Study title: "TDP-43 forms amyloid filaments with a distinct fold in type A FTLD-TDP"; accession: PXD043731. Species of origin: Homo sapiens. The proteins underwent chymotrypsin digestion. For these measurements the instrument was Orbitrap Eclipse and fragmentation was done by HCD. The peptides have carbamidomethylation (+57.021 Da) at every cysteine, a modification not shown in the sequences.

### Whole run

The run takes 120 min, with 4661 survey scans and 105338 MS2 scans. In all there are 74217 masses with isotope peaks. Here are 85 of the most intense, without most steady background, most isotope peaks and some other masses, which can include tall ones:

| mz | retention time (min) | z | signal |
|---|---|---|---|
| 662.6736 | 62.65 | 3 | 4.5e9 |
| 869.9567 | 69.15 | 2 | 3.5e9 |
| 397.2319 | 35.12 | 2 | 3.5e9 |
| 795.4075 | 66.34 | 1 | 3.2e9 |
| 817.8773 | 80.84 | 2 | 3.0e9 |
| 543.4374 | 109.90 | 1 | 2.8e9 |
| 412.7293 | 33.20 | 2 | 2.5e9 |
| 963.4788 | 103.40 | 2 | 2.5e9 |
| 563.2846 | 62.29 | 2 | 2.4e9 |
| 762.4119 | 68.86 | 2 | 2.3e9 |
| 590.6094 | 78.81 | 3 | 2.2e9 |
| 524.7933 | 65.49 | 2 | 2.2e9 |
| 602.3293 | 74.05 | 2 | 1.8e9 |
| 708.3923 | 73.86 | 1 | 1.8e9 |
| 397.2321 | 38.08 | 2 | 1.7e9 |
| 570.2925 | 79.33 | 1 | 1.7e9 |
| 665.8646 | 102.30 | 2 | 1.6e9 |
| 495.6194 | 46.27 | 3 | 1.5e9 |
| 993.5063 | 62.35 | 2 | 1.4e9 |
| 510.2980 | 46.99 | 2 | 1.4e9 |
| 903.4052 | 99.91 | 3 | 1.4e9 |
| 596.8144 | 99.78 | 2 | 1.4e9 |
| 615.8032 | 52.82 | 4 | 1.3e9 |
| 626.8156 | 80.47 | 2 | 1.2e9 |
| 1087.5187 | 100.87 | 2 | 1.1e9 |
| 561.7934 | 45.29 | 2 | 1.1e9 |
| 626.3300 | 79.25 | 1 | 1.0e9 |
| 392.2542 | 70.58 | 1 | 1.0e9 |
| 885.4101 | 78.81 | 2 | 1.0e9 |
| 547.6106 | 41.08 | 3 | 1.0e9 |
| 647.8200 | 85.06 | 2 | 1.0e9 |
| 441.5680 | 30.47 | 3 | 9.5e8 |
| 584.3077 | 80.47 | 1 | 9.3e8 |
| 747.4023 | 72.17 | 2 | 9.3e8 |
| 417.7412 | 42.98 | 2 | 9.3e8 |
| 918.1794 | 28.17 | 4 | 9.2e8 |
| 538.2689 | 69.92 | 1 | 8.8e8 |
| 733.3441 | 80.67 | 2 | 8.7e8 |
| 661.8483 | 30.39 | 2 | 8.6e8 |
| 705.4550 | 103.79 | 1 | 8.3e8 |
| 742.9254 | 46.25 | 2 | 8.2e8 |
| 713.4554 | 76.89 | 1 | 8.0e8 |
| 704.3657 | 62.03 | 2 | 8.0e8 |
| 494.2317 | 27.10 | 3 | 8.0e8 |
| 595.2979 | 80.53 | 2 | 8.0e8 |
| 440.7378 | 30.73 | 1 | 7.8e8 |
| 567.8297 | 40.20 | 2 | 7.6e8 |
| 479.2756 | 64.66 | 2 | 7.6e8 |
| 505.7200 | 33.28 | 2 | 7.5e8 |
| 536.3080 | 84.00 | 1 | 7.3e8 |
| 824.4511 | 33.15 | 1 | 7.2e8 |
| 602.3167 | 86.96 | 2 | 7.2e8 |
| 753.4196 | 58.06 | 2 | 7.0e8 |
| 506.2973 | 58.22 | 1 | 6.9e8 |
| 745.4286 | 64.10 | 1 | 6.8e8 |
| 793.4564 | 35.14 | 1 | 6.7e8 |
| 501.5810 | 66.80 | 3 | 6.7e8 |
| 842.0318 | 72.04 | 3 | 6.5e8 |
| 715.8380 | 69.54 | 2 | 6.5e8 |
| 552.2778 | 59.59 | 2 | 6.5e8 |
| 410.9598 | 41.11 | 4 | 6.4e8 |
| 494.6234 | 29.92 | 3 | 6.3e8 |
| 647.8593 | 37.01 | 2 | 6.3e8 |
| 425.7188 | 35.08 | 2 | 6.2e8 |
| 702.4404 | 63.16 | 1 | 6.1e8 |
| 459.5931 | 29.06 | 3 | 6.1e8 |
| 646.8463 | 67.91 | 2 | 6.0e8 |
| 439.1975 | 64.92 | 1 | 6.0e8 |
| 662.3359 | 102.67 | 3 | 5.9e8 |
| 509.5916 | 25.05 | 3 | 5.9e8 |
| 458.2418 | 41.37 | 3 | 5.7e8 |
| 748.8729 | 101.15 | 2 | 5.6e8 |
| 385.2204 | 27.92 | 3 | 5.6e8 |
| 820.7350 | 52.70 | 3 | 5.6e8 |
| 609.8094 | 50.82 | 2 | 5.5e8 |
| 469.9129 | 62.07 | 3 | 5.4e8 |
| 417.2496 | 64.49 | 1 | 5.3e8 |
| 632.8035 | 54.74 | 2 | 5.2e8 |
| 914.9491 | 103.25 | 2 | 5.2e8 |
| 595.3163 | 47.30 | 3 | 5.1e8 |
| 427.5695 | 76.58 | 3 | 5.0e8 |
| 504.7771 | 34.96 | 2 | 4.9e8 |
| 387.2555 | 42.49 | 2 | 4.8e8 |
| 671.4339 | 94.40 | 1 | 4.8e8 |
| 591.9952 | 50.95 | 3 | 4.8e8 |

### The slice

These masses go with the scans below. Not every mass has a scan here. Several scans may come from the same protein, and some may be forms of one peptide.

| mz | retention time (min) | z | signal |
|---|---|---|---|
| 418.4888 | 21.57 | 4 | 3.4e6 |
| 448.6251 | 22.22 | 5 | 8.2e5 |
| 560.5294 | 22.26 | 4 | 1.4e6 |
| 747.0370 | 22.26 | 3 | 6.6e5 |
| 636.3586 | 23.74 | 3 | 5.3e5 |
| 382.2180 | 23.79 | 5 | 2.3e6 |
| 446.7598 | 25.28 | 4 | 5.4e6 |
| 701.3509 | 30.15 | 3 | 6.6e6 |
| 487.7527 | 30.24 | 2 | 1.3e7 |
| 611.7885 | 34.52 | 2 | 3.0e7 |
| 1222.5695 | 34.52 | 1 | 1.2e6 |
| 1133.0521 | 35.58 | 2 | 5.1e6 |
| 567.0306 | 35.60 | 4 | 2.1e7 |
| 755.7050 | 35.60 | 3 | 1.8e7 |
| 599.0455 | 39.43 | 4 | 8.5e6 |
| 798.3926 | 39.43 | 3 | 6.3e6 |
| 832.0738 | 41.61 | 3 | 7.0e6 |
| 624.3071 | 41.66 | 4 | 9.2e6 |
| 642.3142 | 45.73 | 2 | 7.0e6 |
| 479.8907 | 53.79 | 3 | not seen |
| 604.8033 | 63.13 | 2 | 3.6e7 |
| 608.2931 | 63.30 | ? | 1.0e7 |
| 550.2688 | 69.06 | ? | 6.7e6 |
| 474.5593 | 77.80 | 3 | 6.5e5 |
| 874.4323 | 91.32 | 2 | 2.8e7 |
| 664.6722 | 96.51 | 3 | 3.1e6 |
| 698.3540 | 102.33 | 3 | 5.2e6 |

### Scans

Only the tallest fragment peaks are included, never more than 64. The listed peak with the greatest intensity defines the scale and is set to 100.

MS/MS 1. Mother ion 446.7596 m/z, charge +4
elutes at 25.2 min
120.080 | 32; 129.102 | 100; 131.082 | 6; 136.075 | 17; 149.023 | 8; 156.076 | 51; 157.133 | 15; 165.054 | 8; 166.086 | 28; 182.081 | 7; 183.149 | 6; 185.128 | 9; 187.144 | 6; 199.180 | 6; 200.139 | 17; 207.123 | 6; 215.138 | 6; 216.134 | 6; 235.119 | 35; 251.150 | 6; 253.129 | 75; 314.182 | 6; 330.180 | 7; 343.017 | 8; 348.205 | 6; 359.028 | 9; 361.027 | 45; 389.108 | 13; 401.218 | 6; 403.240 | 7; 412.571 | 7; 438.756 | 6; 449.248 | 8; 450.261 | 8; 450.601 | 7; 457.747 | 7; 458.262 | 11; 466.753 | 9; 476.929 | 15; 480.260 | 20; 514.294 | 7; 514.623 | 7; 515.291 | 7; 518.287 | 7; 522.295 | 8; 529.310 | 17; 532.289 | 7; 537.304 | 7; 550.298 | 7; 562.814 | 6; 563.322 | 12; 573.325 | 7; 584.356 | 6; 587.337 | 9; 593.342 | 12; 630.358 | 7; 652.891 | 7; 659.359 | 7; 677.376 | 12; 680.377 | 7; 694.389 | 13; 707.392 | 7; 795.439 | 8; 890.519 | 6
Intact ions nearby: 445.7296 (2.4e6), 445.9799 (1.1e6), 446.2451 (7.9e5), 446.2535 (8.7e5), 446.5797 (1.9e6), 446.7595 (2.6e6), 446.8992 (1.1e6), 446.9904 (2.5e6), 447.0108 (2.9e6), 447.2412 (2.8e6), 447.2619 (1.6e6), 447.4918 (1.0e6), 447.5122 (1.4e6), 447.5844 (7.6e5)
Proposed peptide: LAKNSKPIHTTILNPH
Estimated probability: 99%
Other contenders: none close
Source protein: Calcium/calmodulin-dependent protein kinase type II subunit beta (CAMK2B, Q13554)
Interpreted peaks:
m/z 156.076: y1
m/z 157.133: a2
m/z 185.128: b2
m/z 235.119: y2-H2O
m/z 253.129: y2
m/z 314.182: internal AKN
m/z 330.180: internal KNS
m/z 348.205: internal PIH
m/z 401.218: internal AKNS
m/z 449.248: internal PIHT
m/z 457.747: y8-H2O^2
m/z 466.753: y8^2
m/z 480.260: y4
m/z 514.294: b5
m/z 537.304: b10-NH3^2
m/z 550.298: internal PIHTT
m/z 562.814: y10-H2O^2
m/z 587.337: b11-H2O^2
m/z 593.342: y5
m/z 652.891: b12^2
m/z 694.389: y6
m/z 795.439: y7

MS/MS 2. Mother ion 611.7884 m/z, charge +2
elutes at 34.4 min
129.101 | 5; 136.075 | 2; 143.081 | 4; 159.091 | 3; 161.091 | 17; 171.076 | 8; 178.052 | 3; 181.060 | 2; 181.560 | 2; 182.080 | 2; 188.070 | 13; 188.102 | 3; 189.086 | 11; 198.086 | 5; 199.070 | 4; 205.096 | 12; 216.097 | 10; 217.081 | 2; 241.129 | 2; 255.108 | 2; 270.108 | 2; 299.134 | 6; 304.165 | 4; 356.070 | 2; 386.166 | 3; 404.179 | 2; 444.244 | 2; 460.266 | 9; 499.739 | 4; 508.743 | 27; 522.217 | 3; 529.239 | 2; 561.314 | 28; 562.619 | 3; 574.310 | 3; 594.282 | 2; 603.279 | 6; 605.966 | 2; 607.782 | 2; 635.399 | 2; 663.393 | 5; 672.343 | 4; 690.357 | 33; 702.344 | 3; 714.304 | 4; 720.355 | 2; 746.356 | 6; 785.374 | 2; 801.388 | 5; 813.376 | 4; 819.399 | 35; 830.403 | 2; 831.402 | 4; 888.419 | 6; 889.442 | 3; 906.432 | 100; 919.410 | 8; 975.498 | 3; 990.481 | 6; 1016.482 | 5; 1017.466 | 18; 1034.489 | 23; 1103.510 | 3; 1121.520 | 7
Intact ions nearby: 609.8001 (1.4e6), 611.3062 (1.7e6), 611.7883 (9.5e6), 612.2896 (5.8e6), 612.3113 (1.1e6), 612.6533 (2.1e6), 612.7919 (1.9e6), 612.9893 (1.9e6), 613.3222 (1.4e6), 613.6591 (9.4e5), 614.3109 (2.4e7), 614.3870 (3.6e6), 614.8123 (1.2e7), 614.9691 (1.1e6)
Proposed peptide: TSQSEETRVW
Estimated probability: 99%
Other contenders: none close
Source protein: Calcium/calmodulin-dependent protein kinase type II subunit beta (CAMK2B, Q13554) (or a close relative)
Interpreted peaks:
m/z 159.091: Imm-W
m/z 161.091: a2
m/z 171.076: b2-H2O
m/z 188.102: internal SQ-CO
m/z 189.086: b2
m/z 198.086: internal SQ-H2O
m/z 199.070: internal SE-H2O
m/z 205.096: y1
m/z 216.097: internal SQ
m/z 217.081: internal SE
m/z 299.134: b3-H2O
m/z 304.165: y2
m/z 386.166: b4-H2O
m/z 404.179: b4
m/z 460.266: y3
m/z 508.743: y8-H2O^2
m/z 561.314: y4
m/z 603.279: parent-NH3^2
m/z 672.343: y5-H2O
m/z 690.357: y5
m/z 801.388: y6-H2O
m/z 819.399: y6
m/z 888.419: y7-H2O
m/z 906.432: y7
m/z 919.410: b8
m/z 1016.482: y8-H2O
m/z 1017.466: y8-NH3
m/z 1034.489: y8
m/z 1103.510: y9-H2O
m/z 1121.520: y9

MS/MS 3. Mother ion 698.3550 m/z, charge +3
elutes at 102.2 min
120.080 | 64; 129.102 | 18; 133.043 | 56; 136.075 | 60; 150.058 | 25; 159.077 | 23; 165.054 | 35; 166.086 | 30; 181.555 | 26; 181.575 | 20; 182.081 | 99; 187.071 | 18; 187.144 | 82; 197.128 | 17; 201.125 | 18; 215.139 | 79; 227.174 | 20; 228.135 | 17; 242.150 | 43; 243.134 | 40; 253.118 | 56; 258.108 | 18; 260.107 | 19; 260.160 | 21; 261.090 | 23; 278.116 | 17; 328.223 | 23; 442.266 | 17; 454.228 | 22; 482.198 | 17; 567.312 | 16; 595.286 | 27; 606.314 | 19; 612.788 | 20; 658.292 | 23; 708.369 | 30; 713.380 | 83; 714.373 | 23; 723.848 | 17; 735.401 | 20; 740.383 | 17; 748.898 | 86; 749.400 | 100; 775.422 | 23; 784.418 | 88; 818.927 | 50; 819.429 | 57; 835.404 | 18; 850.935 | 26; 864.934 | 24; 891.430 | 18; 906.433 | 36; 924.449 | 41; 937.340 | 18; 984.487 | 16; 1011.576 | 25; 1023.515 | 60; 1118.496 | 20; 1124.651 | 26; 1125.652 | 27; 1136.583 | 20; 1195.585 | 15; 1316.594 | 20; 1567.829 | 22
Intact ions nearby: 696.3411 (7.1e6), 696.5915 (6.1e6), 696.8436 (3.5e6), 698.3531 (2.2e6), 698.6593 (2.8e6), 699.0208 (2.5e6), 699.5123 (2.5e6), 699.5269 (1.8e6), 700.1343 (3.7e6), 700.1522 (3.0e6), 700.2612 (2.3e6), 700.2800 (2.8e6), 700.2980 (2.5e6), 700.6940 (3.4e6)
Proposed peptide: TILNPHVHVIGEDAACIAY
Estimated probability: 99%
Other contenders: none close
Source protein: Calcium/calmodulin-dependent protein kinase type II subunit beta (CAMK2B, Q13554) (or a close relative)
Interpreted peaks:
m/z 133.043: Imm-C(cam)
m/z 136.075: Imm-Y
m/z 182.081: y1
m/z 187.144: a2
m/z 197.128: b2-H2O
m/z 215.139: b2
m/z 253.118: y2
m/z 258.108: internal DAA
m/z 328.223: b3
m/z 442.266: b4
m/z 713.380: b13^2
m/z 740.383: b14-NH3^2
m/z 748.898: b14^2
m/z 749.400: b14^2 13C
m/z 784.418: b15^2
m/z 1011.576: b9
m/z 1124.651: b10
m/z 1125.652: b10 13C
m/z 1567.829: b15

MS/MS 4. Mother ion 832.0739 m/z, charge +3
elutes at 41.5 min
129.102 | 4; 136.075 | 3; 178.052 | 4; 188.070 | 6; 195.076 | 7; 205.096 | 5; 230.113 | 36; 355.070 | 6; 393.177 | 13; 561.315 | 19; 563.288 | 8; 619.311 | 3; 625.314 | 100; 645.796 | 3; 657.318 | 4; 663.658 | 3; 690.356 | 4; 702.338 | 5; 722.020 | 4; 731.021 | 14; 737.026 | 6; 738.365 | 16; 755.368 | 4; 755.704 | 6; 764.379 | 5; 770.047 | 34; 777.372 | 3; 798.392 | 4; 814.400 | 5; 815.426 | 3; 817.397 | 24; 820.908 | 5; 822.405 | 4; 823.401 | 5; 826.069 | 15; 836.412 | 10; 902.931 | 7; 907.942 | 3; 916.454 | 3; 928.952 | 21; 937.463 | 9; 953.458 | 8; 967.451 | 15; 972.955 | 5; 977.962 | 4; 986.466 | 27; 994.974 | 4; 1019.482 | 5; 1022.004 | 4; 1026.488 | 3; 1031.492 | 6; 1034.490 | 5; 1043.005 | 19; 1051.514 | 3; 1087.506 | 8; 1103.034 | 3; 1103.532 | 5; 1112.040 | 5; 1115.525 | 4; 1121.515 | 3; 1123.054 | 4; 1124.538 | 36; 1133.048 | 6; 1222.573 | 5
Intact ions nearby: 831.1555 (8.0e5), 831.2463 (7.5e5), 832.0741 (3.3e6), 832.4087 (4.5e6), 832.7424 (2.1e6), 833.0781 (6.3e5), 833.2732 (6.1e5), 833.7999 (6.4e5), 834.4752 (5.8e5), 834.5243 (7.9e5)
Compared with scan 2, the neutral mass is about 1271.64 Da heavier. Shared peaks include scan 2's y1, y4, y5, y8 and y9.
Proposed peptide: TQYIDGQGRPRTSQSEETRVW
Estimated probability: 99%
Other contenders: none close
Source protein: Calcium/calmodulin-dependent protein kinase type II subunit beta (CAMK2B, Q13554) (or a close relative)
Interpreted peaks:
m/z 136.075: Imm-Y
m/z 205.096: y1
m/z 230.113: b2
m/z 393.177: b3
m/z 561.315: y4
m/z 690.356: y5
m/z 738.365: y12^2
m/z 755.704: y19^3
m/z 798.392: y20^3
m/z 826.069: parent-H2O^3
m/z 836.412: y14-NH3^2
m/z 902.931: b16^2
m/z 928.952: y16-NH3^2
m/z 937.463: y16^2
m/z 967.451: b17^2
m/z 986.466: y17-NH3^2
m/z 994.974: y17^2
m/z 1019.482: b9
m/z 1034.490: y8
m/z 1043.005: y18-NH3^2
m/z 1051.514: y18^2
m/z 1087.506: b19-NH3^2
m/z 1121.515: y9
m/z 1124.538: y19-NH3^2
m/z 1133.048: y19^2
m/z 1222.573: y10

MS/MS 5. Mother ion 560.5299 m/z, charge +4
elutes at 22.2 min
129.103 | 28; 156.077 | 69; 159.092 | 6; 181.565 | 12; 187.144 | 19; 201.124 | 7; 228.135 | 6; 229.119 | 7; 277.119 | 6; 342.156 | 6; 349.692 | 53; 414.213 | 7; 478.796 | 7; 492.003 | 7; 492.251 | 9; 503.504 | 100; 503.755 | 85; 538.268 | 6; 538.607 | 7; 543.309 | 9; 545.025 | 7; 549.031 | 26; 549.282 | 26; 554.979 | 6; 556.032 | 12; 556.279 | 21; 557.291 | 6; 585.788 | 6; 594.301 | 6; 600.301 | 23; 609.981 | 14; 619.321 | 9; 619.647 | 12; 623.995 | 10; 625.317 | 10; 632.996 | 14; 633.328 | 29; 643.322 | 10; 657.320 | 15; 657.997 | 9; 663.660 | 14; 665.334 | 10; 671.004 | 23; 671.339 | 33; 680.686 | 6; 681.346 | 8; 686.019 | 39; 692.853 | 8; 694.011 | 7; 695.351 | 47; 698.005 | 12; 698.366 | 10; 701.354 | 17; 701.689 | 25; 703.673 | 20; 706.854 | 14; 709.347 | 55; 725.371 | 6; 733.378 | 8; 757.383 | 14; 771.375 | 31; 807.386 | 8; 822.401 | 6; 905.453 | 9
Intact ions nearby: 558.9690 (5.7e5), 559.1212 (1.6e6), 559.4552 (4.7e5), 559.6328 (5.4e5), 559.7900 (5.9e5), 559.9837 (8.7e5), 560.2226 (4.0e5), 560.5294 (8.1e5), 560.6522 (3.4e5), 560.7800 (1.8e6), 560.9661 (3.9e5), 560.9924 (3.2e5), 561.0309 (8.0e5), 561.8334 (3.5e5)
Proposed peptide: IDGQGRPRTSQSEETRVWH
Estimated probability: 90%
Other contenders: none close
Source protein: Calcium/calmodulin-dependent protein kinase type II subunit beta (CAMK2B, Q13554) (or a close relative)
Interpreted peaks:
m/z 156.077: y1
m/z 159.092: Imm-W
m/z 201.124: a2
m/z 229.119: b2
m/z 342.156: y2
m/z 349.692: y5^2
m/z 414.213: y6^2
m/z 503.504: y17^4
m/z 503.755: y17^4 13C
m/z 538.268: y13^3
m/z 538.607: y13^3 13C
m/z 543.309: internal TRVW
m/z 556.032: parent-H2O^4
m/z 556.279: parent-NH3^4
m/z 600.301: b16^3
m/z 633.328: b17^3
m/z 671.004: y17^3
m/z 671.339: y17^3 13C
m/z 681.346: y5-NH3
m/z 695.351: b18^3
m/z 706.854: b13^2
m/z 709.347: y18^3
m/z 771.375: b14^2

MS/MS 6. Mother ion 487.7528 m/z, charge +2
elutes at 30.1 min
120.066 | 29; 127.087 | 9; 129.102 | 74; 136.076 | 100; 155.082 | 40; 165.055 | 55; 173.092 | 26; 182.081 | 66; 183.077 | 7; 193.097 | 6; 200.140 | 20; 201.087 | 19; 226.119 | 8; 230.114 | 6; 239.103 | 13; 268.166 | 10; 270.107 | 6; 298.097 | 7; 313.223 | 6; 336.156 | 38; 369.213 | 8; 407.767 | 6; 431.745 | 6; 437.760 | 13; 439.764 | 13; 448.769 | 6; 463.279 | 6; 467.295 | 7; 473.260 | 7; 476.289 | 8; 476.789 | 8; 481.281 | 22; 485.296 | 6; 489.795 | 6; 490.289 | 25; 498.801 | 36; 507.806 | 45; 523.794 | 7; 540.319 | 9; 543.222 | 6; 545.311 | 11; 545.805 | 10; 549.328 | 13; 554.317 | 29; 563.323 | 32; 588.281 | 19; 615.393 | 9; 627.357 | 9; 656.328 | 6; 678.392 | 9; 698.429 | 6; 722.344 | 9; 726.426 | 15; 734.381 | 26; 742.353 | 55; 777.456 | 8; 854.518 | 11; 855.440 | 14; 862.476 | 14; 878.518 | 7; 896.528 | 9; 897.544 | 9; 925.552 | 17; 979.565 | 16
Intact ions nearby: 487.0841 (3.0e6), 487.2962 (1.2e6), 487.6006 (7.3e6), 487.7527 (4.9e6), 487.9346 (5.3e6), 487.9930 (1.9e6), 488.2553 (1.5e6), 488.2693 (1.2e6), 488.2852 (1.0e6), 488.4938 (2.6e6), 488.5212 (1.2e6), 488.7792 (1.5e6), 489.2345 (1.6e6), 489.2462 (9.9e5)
Proposed peptide: AKICDPGLT
Estimated probability: 90%
Other contenders: none close
Source protein: Calcium/calmodulin-dependent protein kinase type II subunit beta (CAMK2B, Q13554)
Interpreted peaks:
m/z 120.066: y1
m/z 200.140: b2
m/z 313.223: b3
m/z 369.213: y4-H2O
m/z 588.281: b5
m/z 742.353: b7
m/z 855.440: b8

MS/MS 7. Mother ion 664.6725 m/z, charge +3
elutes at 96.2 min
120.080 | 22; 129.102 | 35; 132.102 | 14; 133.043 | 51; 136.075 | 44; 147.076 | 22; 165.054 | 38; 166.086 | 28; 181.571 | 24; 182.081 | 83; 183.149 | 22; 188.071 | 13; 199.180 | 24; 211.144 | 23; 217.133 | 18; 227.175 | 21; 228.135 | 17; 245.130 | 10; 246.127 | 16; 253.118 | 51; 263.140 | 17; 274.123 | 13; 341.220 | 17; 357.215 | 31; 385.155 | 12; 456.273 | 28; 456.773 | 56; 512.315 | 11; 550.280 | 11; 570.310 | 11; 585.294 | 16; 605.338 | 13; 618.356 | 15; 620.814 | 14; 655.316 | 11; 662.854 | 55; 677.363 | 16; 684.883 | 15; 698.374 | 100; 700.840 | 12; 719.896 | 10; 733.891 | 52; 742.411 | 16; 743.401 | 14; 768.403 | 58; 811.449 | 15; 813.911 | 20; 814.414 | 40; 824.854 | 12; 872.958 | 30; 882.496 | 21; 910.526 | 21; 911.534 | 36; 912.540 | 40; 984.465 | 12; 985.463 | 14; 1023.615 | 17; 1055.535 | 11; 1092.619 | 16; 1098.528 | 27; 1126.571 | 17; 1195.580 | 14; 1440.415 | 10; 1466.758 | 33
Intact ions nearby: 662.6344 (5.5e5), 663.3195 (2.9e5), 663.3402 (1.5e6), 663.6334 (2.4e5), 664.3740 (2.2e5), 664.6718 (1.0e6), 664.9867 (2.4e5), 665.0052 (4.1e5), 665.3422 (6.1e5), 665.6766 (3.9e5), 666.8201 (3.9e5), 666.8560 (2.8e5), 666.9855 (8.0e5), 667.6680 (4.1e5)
Relative to scan 3, this peptide measures about 101.05 Da lighter. Shared peaks include scan 3's y1 and y2. Moved by the same mass, divided by the ion's charge: that scan's b3 to 227.175 (b2 here), b4 to 341.220 (b3 here), b9 to 910.526 (b8 here), b10 to 1023.615 (b9 here), b13^2 to 662.854 (b12^2 here).
Proposed peptide: ILNPHVHVIGEDAACIAY
Estimated probability: 99%
Other contenders: none close
Source protein: Calcium/calmodulin-dependent protein kinase type II subunit beta (CAMK2B, Q13554) (or a close relative)
Interpreted peaks:
m/z 133.043: Imm-C(cam)
m/z 136.075: Imm-Y
m/z 182.081: y1
m/z 199.180: a2
m/z 227.175: b2
m/z 253.118: y2
m/z 341.220: b3
m/z 512.315: b9^2
m/z 605.338: b11^2
m/z 662.854: b12^2
m/z 698.374: b13^2
m/z 733.891: b14^2
m/z 811.449: b7
m/z 813.911: b15^2
m/z 910.526: b8
m/z 1023.615: b9
m/z 1466.758: b14

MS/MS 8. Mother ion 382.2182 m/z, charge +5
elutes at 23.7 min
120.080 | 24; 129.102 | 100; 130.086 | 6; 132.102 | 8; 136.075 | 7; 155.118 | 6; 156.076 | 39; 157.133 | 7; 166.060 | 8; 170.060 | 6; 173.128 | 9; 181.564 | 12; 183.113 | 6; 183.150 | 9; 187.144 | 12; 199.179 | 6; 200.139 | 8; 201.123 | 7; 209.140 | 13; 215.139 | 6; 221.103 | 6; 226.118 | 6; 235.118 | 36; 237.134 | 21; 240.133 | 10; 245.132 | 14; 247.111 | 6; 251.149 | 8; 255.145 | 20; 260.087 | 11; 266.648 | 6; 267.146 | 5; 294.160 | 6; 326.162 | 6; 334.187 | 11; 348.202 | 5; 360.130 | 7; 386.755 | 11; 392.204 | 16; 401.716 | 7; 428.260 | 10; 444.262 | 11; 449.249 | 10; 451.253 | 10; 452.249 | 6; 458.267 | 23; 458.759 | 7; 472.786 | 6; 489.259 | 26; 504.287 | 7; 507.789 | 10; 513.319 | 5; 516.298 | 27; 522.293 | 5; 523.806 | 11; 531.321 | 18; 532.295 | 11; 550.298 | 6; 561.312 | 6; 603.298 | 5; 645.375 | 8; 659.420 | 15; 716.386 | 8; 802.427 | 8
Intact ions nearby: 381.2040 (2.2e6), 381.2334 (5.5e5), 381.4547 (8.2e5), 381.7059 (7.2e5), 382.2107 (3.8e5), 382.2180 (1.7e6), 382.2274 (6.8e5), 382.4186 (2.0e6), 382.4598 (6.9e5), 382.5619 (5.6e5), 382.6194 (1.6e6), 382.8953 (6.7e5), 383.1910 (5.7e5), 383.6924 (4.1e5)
Proposed peptide: AKNSKPIHTTILNPHVH
Estimated probability: 90%
Other contenders: none close
Source protein: Calcium/calmodulin-dependent protein kinase type II subunit beta (CAMK2B, Q13554)
Interpreted peaks:
m/z 156.076: y1
m/z 183.113: b2-NH3
m/z 200.139: b2
m/z 237.134: y2-H2O
m/z 245.132: y4^2
m/z 255.145: y2
m/z 392.204: y3
m/z 489.259: y4
m/z 603.298: y5
m/z 716.386: y6

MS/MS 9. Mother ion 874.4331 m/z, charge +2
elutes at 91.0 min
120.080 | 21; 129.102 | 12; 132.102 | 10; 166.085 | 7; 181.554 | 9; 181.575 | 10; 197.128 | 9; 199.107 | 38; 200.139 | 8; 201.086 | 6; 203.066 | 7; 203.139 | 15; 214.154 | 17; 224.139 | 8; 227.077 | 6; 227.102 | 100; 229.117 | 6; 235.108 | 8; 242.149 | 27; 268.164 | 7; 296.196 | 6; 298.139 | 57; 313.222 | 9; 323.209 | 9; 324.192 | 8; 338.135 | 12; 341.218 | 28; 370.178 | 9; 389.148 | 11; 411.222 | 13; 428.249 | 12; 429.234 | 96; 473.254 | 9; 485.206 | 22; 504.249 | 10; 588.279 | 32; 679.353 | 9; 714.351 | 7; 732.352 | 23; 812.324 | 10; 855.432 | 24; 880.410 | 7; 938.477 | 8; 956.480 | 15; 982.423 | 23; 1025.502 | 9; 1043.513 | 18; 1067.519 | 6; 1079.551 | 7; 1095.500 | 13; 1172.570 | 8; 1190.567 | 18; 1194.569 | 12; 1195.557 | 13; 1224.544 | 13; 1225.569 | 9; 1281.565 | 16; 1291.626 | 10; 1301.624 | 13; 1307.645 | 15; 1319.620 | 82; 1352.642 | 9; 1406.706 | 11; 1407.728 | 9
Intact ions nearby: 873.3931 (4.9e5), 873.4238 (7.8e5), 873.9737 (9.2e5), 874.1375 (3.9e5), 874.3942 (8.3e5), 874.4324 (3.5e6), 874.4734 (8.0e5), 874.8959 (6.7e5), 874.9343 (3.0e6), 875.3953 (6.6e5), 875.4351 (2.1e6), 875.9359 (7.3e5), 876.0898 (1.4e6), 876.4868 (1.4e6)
Compared with scan 6, the neutral mass is about 773.36 Da heavier. The peaks in common include scan 6's b2, b3, b5 and b8.
Proposed peptide: AKICDPGLTSFEPEAL
Estimated probability: 99%
Other contenders: none close
Source protein: Calcium/calmodulin-dependent protein kinase type II subunit beta (CAMK2B, Q13554)
Interpreted peaks:
m/z 120.080: Imm-F
m/z 132.102: y1
m/z 200.139: b2
m/z 203.139: y2
m/z 268.164: internal PGL
m/z 296.196: b3-NH3
m/z 298.139: internal PEA
m/z 313.222: b3
m/z 389.148: internal ICD
m/z 411.222: y4-H2O
m/z 429.234: y4
m/z 473.254: b4
m/z 588.279: b5
m/z 855.432: b8
m/z 938.477: b9-H2O
m/z 956.480: b9
m/z 1025.502: b10-H2O
m/z 1043.513: b10
m/z 1172.570: b11-H2O
m/z 1190.567: b11
m/z 1291.626: a12
m/z 1301.624: b12-H2O
m/z 1319.620: b12

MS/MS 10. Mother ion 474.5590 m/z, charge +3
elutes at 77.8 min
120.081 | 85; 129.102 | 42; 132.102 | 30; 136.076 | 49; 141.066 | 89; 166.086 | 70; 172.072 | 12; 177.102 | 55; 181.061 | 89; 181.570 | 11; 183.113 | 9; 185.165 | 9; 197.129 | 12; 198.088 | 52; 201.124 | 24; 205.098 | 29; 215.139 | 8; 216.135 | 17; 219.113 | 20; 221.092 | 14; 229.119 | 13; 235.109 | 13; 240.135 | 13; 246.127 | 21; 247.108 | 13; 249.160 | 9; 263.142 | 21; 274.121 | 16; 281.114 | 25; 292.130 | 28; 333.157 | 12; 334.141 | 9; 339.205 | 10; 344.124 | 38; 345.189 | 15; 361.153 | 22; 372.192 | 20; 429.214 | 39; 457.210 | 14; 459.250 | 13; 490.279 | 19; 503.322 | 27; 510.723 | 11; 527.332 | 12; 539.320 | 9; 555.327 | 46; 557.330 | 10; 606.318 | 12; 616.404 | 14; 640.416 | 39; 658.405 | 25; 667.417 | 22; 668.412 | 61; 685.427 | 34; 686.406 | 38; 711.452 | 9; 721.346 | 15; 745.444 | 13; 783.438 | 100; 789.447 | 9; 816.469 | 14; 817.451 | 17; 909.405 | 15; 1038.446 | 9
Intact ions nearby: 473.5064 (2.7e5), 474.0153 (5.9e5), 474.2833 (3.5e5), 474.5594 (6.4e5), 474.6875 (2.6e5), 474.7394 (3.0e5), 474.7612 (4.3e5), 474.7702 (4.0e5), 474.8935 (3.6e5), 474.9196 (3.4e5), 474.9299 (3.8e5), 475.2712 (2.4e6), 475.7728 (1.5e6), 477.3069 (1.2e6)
Proposed peptide: GNLVEGMDFHRF
Estimated probability: 90%
Other contenders: none close
Source protein: Calcium/calmodulin-dependent protein kinase type II subunit beta (CAMK2B, Q13554) (or a close relative)
Interpreted peaks:
m/z 120.081: Imm-F
m/z 166.086: y1
m/z 172.072: b2
m/z 459.250: y3
m/z 510.723: y8-H2O^2
m/z 606.318: y4
m/z 721.346: y5
m/z 909.405: y7
m/z 1038.446: y8
Another precursor seems to contribute: GFEISKVGL [z=2] - y1 132.102, b2 205.098, b3 334.141, y5 503.322, y6 616.404, y7 745.444

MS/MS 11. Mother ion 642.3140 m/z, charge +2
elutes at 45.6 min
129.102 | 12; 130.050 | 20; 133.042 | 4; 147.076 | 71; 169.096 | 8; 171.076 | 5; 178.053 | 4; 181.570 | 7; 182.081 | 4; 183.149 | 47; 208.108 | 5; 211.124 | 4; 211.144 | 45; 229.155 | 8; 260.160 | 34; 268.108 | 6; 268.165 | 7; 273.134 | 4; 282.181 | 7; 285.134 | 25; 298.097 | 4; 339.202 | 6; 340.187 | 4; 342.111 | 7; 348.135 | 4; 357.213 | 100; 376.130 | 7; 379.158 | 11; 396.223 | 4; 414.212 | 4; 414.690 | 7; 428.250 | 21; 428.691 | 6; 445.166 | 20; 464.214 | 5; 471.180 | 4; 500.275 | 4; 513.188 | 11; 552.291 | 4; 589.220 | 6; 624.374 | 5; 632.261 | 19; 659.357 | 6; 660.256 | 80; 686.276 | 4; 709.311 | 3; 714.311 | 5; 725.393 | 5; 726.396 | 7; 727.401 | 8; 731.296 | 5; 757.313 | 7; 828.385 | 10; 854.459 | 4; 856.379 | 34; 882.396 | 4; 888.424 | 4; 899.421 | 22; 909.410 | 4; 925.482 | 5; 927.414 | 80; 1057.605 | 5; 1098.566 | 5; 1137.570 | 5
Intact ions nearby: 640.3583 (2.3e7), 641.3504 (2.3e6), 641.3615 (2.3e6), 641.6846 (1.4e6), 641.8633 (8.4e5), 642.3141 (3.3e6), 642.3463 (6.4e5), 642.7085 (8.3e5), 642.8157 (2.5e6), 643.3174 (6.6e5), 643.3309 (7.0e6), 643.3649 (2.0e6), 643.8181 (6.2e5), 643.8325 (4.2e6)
Proposed peptide: FHCSGAPVAPLQ
Estimated probability: 99%
Other contenders: none close
Source protein: Calcium/calmodulin-dependent protein kinase type II subunit beta (CAMK2B, Q13554)
Interpreted peaks:
m/z 130.050: y1-NH3
m/z 133.042: Imm-C(cam)
m/z 147.076: y1
m/z 169.096: internal AP
m/z 183.149: internal PL-CO
m/z 211.144: internal PL
m/z 260.160: y2
m/z 268.165: internal APV
m/z 282.181: internal APL
m/z 285.134: b2
m/z 298.097: internal HC
m/z 339.202: y3-H2O
m/z 340.187: y3-NH3
m/z 357.213: y3
m/z 376.130: internal CSGA
m/z 379.158: b7^2
m/z 428.250: y4
m/z 428.691: b8^2
m/z 445.166: b3
m/z 464.214: b9^2
m/z 589.220: b5
m/z 624.374: y6
m/z 632.261: a6
m/z 660.256: b6
m/z 757.313: b7
m/z 828.385: a8
m/z 856.379: b8
m/z 899.421: a9
m/z 909.410: b9-H2O
m/z 927.414: b9

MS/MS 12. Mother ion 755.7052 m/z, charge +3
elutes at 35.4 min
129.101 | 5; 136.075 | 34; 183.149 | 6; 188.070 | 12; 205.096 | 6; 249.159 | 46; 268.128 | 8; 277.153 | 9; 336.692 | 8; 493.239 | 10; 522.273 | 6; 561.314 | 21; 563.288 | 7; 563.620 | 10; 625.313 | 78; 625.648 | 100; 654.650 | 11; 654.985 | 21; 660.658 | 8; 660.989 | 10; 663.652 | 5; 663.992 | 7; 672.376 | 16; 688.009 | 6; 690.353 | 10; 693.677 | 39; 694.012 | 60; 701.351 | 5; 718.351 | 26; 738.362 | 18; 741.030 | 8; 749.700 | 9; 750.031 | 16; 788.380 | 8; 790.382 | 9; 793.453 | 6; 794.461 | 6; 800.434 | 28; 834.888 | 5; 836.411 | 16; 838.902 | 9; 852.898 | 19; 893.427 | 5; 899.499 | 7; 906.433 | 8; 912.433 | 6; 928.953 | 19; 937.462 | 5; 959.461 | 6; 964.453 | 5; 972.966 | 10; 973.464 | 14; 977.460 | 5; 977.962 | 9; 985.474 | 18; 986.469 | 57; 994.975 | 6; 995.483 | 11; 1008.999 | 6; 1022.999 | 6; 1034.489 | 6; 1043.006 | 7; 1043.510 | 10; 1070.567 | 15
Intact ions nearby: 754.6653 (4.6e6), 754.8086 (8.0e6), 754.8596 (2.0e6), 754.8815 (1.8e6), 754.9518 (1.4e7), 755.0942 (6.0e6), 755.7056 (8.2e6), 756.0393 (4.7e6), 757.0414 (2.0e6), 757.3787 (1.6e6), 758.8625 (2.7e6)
Relative to scan 4, this peptide measures about 229.11 Da lighter. Shared peaks include that scan's y1, y4, y5, y8, y12^2, y16^2 and y17^2. Moved by the same mass, divided by the ion's charge: scan 4's b9 to 790.382 (b7 here), b16^2 to 788.380 (b14^2 here), b17^2 to 852.898 (b15^2 here).
Proposed peptide: YIDGQGRPRTSQSEETRVW
Estimated probability: 99%
Other contenders: none close
Source protein: Calcium/calmodulin-dependent protein kinase type II subunit beta (CAMK2B, Q13554) (or a close relative)
Interpreted peaks:
m/z 136.075: Imm-Y
m/z 205.096: y1
m/z 249.159: a2
m/z 277.153: b2
m/z 522.273: b9^2
m/z 561.314: y4
m/z 625.313: y16^3
m/z 625.648: y16^3 13C
m/z 663.652: y17^3
m/z 663.992: y17^3 13C
m/z 690.353: y5
m/z 701.351: y18^3
m/z 738.362: y12^2
m/z 749.700: parent-H2O^3
m/z 750.031: parent-NH3^3
m/z 788.380: b14^2
m/z 790.382: b7
m/z 836.411: y14-NH3^2
m/z 852.898: b15^2
m/z 906.433: y7
m/z 928.953: y16-NH3^2
m/z 937.462: y16^2
m/z 972.966: b17-NH3^2
m/z 973.464: b17-NH3^2 13C
m/z 986.469: y17-NH3^2
m/z 994.975: y17^2
m/z 995.483: y17^2 13C
m/z 1034.489: y8
m/z 1043.006: y18-NH3^2
m/z 1043.510: y18-NH3^2 13C

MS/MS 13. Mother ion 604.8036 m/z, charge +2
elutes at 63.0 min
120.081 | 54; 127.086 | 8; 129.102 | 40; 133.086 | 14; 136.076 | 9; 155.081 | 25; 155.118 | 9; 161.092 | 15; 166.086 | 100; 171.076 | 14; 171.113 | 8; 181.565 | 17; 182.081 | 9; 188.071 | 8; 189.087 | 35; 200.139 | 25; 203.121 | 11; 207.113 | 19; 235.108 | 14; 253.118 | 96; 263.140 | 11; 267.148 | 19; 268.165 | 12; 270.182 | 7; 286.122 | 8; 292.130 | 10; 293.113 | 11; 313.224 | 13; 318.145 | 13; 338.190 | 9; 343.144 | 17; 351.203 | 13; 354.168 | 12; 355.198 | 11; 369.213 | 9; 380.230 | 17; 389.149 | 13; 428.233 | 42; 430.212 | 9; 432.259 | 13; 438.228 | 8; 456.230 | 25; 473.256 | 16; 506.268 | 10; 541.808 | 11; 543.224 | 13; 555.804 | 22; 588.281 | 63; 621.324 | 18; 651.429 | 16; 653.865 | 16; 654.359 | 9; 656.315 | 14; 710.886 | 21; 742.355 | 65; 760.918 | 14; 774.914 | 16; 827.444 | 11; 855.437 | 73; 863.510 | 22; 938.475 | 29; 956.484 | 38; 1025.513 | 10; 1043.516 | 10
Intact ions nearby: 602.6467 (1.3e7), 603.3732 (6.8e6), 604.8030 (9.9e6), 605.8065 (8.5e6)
Compared with scan 6, the neutral mass is about 234.10 Da heavier. Recurring here: scan 6's b2, b3, b5, b7 and b8. Moved by the same mass: scan 6's y1 to 354.168 (y3 here).
Proposed peptide: AKICDPGLTSF
Estimated probability: 99%
Other contenders: none close
Source protein: Calcium/calmodulin-dependent protein kinase type II subunit beta (CAMK2B, Q13554)
Interpreted peaks:
m/z 120.081: Imm-F
m/z 127.086: internal PG-CO
m/z 155.081: internal PG
m/z 161.092: internal TS-CO
m/z 166.086: y1
m/z 171.076: internal TS-H2O
m/z 171.113: internal GL
m/z 189.087: internal TS
m/z 200.139: b2
m/z 235.108: y2-H2O
m/z 253.118: y2
m/z 268.165: internal PGL
m/z 313.224: b3
m/z 354.168: y3
m/z 369.213: internal PGLT
m/z 389.149: internal ICD
m/z 456.230: b4-NH3
m/z 473.256: b4
m/z 588.281: b5
m/z 621.324: y6
m/z 742.355: b7
m/z 827.444: a8
m/z 855.437: b8
m/z 938.475: b9-H2O
m/z 956.484: b9
m/z 1025.513: b10-H2O
m/z 1043.516: b10

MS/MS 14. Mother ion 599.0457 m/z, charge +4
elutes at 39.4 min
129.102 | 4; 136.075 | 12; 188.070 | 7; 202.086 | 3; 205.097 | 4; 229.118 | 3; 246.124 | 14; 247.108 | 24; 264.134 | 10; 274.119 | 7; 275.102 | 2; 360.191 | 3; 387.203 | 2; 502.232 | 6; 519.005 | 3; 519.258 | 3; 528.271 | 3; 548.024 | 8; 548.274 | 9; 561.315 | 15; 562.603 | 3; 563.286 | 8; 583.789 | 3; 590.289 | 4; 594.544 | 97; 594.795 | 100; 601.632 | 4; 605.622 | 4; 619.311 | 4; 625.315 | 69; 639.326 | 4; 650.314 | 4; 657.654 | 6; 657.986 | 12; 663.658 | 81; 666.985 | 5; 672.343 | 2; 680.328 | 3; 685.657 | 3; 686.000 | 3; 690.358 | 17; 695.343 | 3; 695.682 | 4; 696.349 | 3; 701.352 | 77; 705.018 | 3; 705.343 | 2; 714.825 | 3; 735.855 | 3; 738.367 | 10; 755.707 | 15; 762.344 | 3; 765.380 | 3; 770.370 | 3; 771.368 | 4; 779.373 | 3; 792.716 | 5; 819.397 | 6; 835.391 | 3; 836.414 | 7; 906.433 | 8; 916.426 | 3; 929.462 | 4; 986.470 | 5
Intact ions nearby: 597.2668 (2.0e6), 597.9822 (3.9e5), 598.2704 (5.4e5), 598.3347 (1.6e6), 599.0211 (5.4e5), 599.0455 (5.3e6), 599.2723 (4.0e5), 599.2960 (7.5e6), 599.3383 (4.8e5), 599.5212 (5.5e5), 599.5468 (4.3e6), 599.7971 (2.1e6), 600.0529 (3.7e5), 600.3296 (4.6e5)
Compared with scan 4, this peptide measures about 101.05 Da lighter. The peaks in common include scan 4's y1, y4, y5, y12^2 and y19^3.
Proposed peptide: QYIDGQGRPRTSQSEETRVW
Estimated probability: 99%
Other contenders: none close
Source protein: Calcium/calmodulin-dependent protein kinase type II subunit beta (CAMK2B, Q13554) (or a close relative)
Interpreted peaks:
m/z 136.075: Imm-Y
m/z 205.097: y1
m/z 229.118: internal ID
m/z 264.134: a2
m/z 274.119: b2-H2O
m/z 275.102: b2-NH3
m/z 387.203: b3-H2O
m/z 502.232: b4-H2O
m/z 561.315: y4
m/z 594.544: parent-H2O^4
m/z 594.795: parent-NH3^4
m/z 625.315: y16^3
m/z 663.658: y17^3
m/z 672.343: y5-H2O
m/z 690.358: y5
m/z 701.352: y18^3
m/z 735.855: b13-NH3^2
m/z 738.367: y12^2
m/z 755.707: y19^3
m/z 762.344: b7
m/z 779.373: b14-NH3^2
m/z 819.397: y6
m/z 836.414: y14-NH3^2
m/z 906.433: y7
m/z 986.470: y17-NH3^2

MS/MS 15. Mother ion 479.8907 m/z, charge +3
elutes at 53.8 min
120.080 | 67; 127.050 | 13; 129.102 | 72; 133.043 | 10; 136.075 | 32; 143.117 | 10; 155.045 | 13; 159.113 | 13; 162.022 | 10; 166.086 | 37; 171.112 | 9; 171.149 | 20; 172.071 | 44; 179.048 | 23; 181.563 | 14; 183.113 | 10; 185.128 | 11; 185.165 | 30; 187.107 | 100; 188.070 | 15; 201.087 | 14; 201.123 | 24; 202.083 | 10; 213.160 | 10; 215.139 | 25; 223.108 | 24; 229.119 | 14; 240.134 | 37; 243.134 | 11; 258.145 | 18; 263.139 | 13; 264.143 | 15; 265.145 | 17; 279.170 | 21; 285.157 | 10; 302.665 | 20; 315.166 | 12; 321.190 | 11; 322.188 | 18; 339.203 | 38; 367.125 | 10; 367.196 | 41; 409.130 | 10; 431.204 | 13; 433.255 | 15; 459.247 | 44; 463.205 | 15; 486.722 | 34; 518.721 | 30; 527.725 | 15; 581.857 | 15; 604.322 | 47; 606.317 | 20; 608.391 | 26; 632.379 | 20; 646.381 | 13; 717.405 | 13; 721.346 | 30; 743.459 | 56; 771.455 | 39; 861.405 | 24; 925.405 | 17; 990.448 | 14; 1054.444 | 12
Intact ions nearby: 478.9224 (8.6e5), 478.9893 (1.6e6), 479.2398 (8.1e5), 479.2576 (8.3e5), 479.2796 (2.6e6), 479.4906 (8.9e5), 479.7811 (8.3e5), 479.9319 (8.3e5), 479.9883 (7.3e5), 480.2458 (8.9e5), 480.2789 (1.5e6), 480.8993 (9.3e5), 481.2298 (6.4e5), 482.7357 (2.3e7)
Against scan 10, the neutral mass is about 16.00 Da heavier. The peaks in common include scan 10's b2, y1, y3, y4 and y5. Shifted by that mass: scan 10's y7 to 925.405, y8 to 1054.444.
Proposed peptide: GNLVEGM(+15.99)DFHRF
Estimated probability: 99%
Other contenders: none close
Source protein: Calcium/calmodulin-dependent protein kinase type II subunit beta (CAMK2B, Q13554) (or a close relative)
Interpreted peaks:
m/z 120.080: Imm-F
m/z 155.045: b2-NH3
m/z 166.086: y1
m/z 172.071: b2
m/z 285.157: b3
m/z 322.188: y2
m/z 367.196: b4-NH3
m/z 431.204: y7-CH4SO^2
m/z 459.247: y3
m/z 463.205: y7^2
m/z 518.721: y8-H2O^2
m/z 527.725: y8^2
m/z 606.317: y4
m/z 721.346: y5
m/z 861.405: y7-CH4SO
m/z 925.405: y7
m/z 990.448: y8-CH4SO
m/z 1054.444: y8

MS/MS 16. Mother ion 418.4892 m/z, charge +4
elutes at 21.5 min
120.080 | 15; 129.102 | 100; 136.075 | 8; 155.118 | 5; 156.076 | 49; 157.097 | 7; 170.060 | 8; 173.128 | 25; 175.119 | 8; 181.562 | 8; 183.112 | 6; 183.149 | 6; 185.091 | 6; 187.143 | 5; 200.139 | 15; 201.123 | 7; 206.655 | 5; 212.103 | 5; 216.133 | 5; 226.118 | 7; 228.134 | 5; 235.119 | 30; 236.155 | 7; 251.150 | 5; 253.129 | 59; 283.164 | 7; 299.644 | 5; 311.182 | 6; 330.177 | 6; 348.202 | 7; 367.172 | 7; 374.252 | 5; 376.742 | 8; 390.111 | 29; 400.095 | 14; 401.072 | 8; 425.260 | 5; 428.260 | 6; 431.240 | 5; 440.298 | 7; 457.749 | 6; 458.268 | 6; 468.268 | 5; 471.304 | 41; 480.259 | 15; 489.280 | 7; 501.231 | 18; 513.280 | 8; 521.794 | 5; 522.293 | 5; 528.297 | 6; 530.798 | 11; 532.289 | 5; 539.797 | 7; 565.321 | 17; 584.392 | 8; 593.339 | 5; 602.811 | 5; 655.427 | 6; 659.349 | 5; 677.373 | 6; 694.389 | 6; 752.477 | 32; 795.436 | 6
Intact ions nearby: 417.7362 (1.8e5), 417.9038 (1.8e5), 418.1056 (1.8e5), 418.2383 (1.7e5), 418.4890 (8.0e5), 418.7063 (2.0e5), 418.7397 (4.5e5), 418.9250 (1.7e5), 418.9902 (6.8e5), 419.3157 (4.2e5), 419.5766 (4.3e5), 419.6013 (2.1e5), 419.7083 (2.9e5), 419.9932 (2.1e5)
Relative to scan 1, the neutral mass is about 113.08 Da lighter. Recurring here: that scan's y1, y2, y4, y5, y6 and y7.
Proposed peptide: AKNSKPIHTTILNPH
Estimated probability: 99%
Other contenders: none close
Source protein: Calcium/calmodulin-dependent protein kinase type II subunit beta (CAMK2B, Q13554)
Interpreted peaks:
m/z 156.076: y1
m/z 183.112: b2-NH3
m/z 200.139: b2
m/z 235.119: y2-H2O
m/z 253.129: y2
m/z 330.177: internal KNS
m/z 348.202: internal PIH
m/z 367.172: y3
m/z 457.749: y8-H2O^2
m/z 480.259: y4
m/z 489.280: b9^2
m/z 530.798: b10-H2O^2
m/z 539.797: b10^2
m/z 593.339: y5
m/z 694.389: y6
m/z 795.436: y7

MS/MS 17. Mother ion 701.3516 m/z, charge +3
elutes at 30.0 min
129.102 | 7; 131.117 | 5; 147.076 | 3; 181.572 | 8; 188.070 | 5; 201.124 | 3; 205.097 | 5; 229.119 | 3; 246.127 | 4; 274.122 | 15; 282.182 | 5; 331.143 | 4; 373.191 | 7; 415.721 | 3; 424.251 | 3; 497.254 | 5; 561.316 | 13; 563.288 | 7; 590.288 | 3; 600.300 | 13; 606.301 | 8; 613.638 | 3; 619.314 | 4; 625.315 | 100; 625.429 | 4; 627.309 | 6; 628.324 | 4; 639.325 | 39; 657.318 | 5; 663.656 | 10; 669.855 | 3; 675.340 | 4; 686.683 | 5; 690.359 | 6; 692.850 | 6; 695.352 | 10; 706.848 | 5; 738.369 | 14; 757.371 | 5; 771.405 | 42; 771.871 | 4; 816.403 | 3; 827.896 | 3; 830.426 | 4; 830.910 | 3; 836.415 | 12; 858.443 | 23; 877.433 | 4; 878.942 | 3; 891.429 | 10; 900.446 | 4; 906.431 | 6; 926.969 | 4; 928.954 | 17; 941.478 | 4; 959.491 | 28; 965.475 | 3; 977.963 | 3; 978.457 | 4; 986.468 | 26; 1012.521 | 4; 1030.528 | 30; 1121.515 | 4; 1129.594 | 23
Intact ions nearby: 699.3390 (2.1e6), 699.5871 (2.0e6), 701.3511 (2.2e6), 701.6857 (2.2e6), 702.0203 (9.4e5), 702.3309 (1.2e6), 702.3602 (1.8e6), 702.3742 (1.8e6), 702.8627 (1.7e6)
Against scan 5, this peptide measures about 137.06 Da lighter. The peaks in common include that scan's b2 and b13^2. Shifted by that mass, divided by the ion's charge: scan 5's y2 to 205.097 (y1 here), y17^3 to 625.315 (y16^3 here), y18^3 to 663.656 (y17^3 here).
Proposed peptide: IDGQGRPRTSQSEETRVW
Estimated probability: 90%
Other contenders: none close
Source protein: Calcium/calmodulin-dependent protein kinase type II subunit beta (CAMK2B, Q13554) (or a close relative)
Interpreted peaks:
m/z 201.124: a2
m/z 205.097: y1
m/z 229.119: b2
m/z 561.316: y4
m/z 625.315: y16^3
m/z 663.656: y17^3
m/z 690.359: y5
m/z 695.352: parent-H2O^3
m/z 706.848: b13^2
m/z 738.369: y12^2
m/z 836.415: y14-NH3^2
m/z 891.429: b16-NH3^2
m/z 900.446: y15-NH3^2
m/z 906.431: y7
m/z 928.954: y16-NH3^2
m/z 986.468: y17-NH3^2
m/z 1121.515: y9

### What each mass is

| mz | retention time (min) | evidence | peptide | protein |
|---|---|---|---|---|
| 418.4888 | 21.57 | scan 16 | AKNSKPIHTTILNPH | CAMK2B |
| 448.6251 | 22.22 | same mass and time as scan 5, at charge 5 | IDGQGRPRTSQSEETRVWH | CAMK2B (or a close relative) |
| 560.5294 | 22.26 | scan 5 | IDGQGRPRTSQSEETRVWH | CAMK2B (or a close relative) |
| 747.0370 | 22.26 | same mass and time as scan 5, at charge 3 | IDGQGRPRTSQSEETRVWH | CAMK2B (or a close relative) |
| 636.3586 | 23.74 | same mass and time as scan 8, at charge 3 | AKNSKPIHTTILNPHVH | CAMK2B |
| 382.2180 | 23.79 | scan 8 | AKNSKPIHTTILNPHVH | CAMK2B |
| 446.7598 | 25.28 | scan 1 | LAKNSKPIHTTILNPH | CAMK2B |
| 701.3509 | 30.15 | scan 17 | IDGQGRPRTSQSEETRVW | CAMK2B (or a close relative) |
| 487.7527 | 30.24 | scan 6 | AKICDPGLT | CAMK2B |
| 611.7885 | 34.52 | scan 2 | TSQSEETRVW | CAMK2B (or a close relative) |
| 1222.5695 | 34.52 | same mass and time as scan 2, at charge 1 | TSQSEETRVW | CAMK2B (or a close relative) |
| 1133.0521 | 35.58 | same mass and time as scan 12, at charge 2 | YIDGQGRPRTSQSEETRVW | CAMK2B (or a close relative) |
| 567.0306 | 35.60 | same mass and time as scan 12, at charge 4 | YIDGQGRPRTSQSEETRVW | CAMK2B (or a close relative) |
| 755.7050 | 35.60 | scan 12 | YIDGQGRPRTSQSEETRVW | CAMK2B (or a close relative) |
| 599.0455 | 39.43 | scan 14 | QYIDGQGRPRTSQSEETRVW | CAMK2B (or a close relative) |
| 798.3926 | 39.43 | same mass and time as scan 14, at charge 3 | QYIDGQGRPRTSQSEETRVW | CAMK2B (or a close relative) |
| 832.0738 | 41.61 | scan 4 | TQYIDGQGRPRTSQSEETRVW | CAMK2B (or a close relative) |
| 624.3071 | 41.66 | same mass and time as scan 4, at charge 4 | TQYIDGQGRPRTSQSEETRVW | CAMK2B (or a close relative) |
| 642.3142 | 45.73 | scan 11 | FHCSGAPVAPLQ | CAMK2B |
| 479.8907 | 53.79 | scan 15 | GNLVEGM(+15.99)DFHRF | CAMK2B (or a close relative) |
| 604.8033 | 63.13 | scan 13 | AKICDPGLTSF | CAMK2B |
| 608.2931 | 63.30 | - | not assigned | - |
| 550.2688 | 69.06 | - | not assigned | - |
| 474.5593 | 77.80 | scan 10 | GNLVEGMDFHRF | CAMK2B (or a close relative) |
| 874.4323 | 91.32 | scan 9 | AKICDPGLTSFEPEAL | CAMK2B |
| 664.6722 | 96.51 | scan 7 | ILNPHVHVIGEDAACIAY | CAMK2B (or a close relative) |
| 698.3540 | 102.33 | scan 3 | TILNPHVHVIGEDAACIAY | CAMK2B (or a close relative) |

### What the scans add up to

- Scans 1, 2, 3, 4, 5, 6, 7, 8, 9, 10, 11, 12, 13, 14, 15, 16 and 17: 16 peptides of Calcium/calmodulin-dependent protein kinase type II subunit beta (CAMK2B, Q13554). These scans cover residues 558-585, 591-619, 623-644 and 655-666 of its 666 residues. 9 of the peptides could also come from a close relative.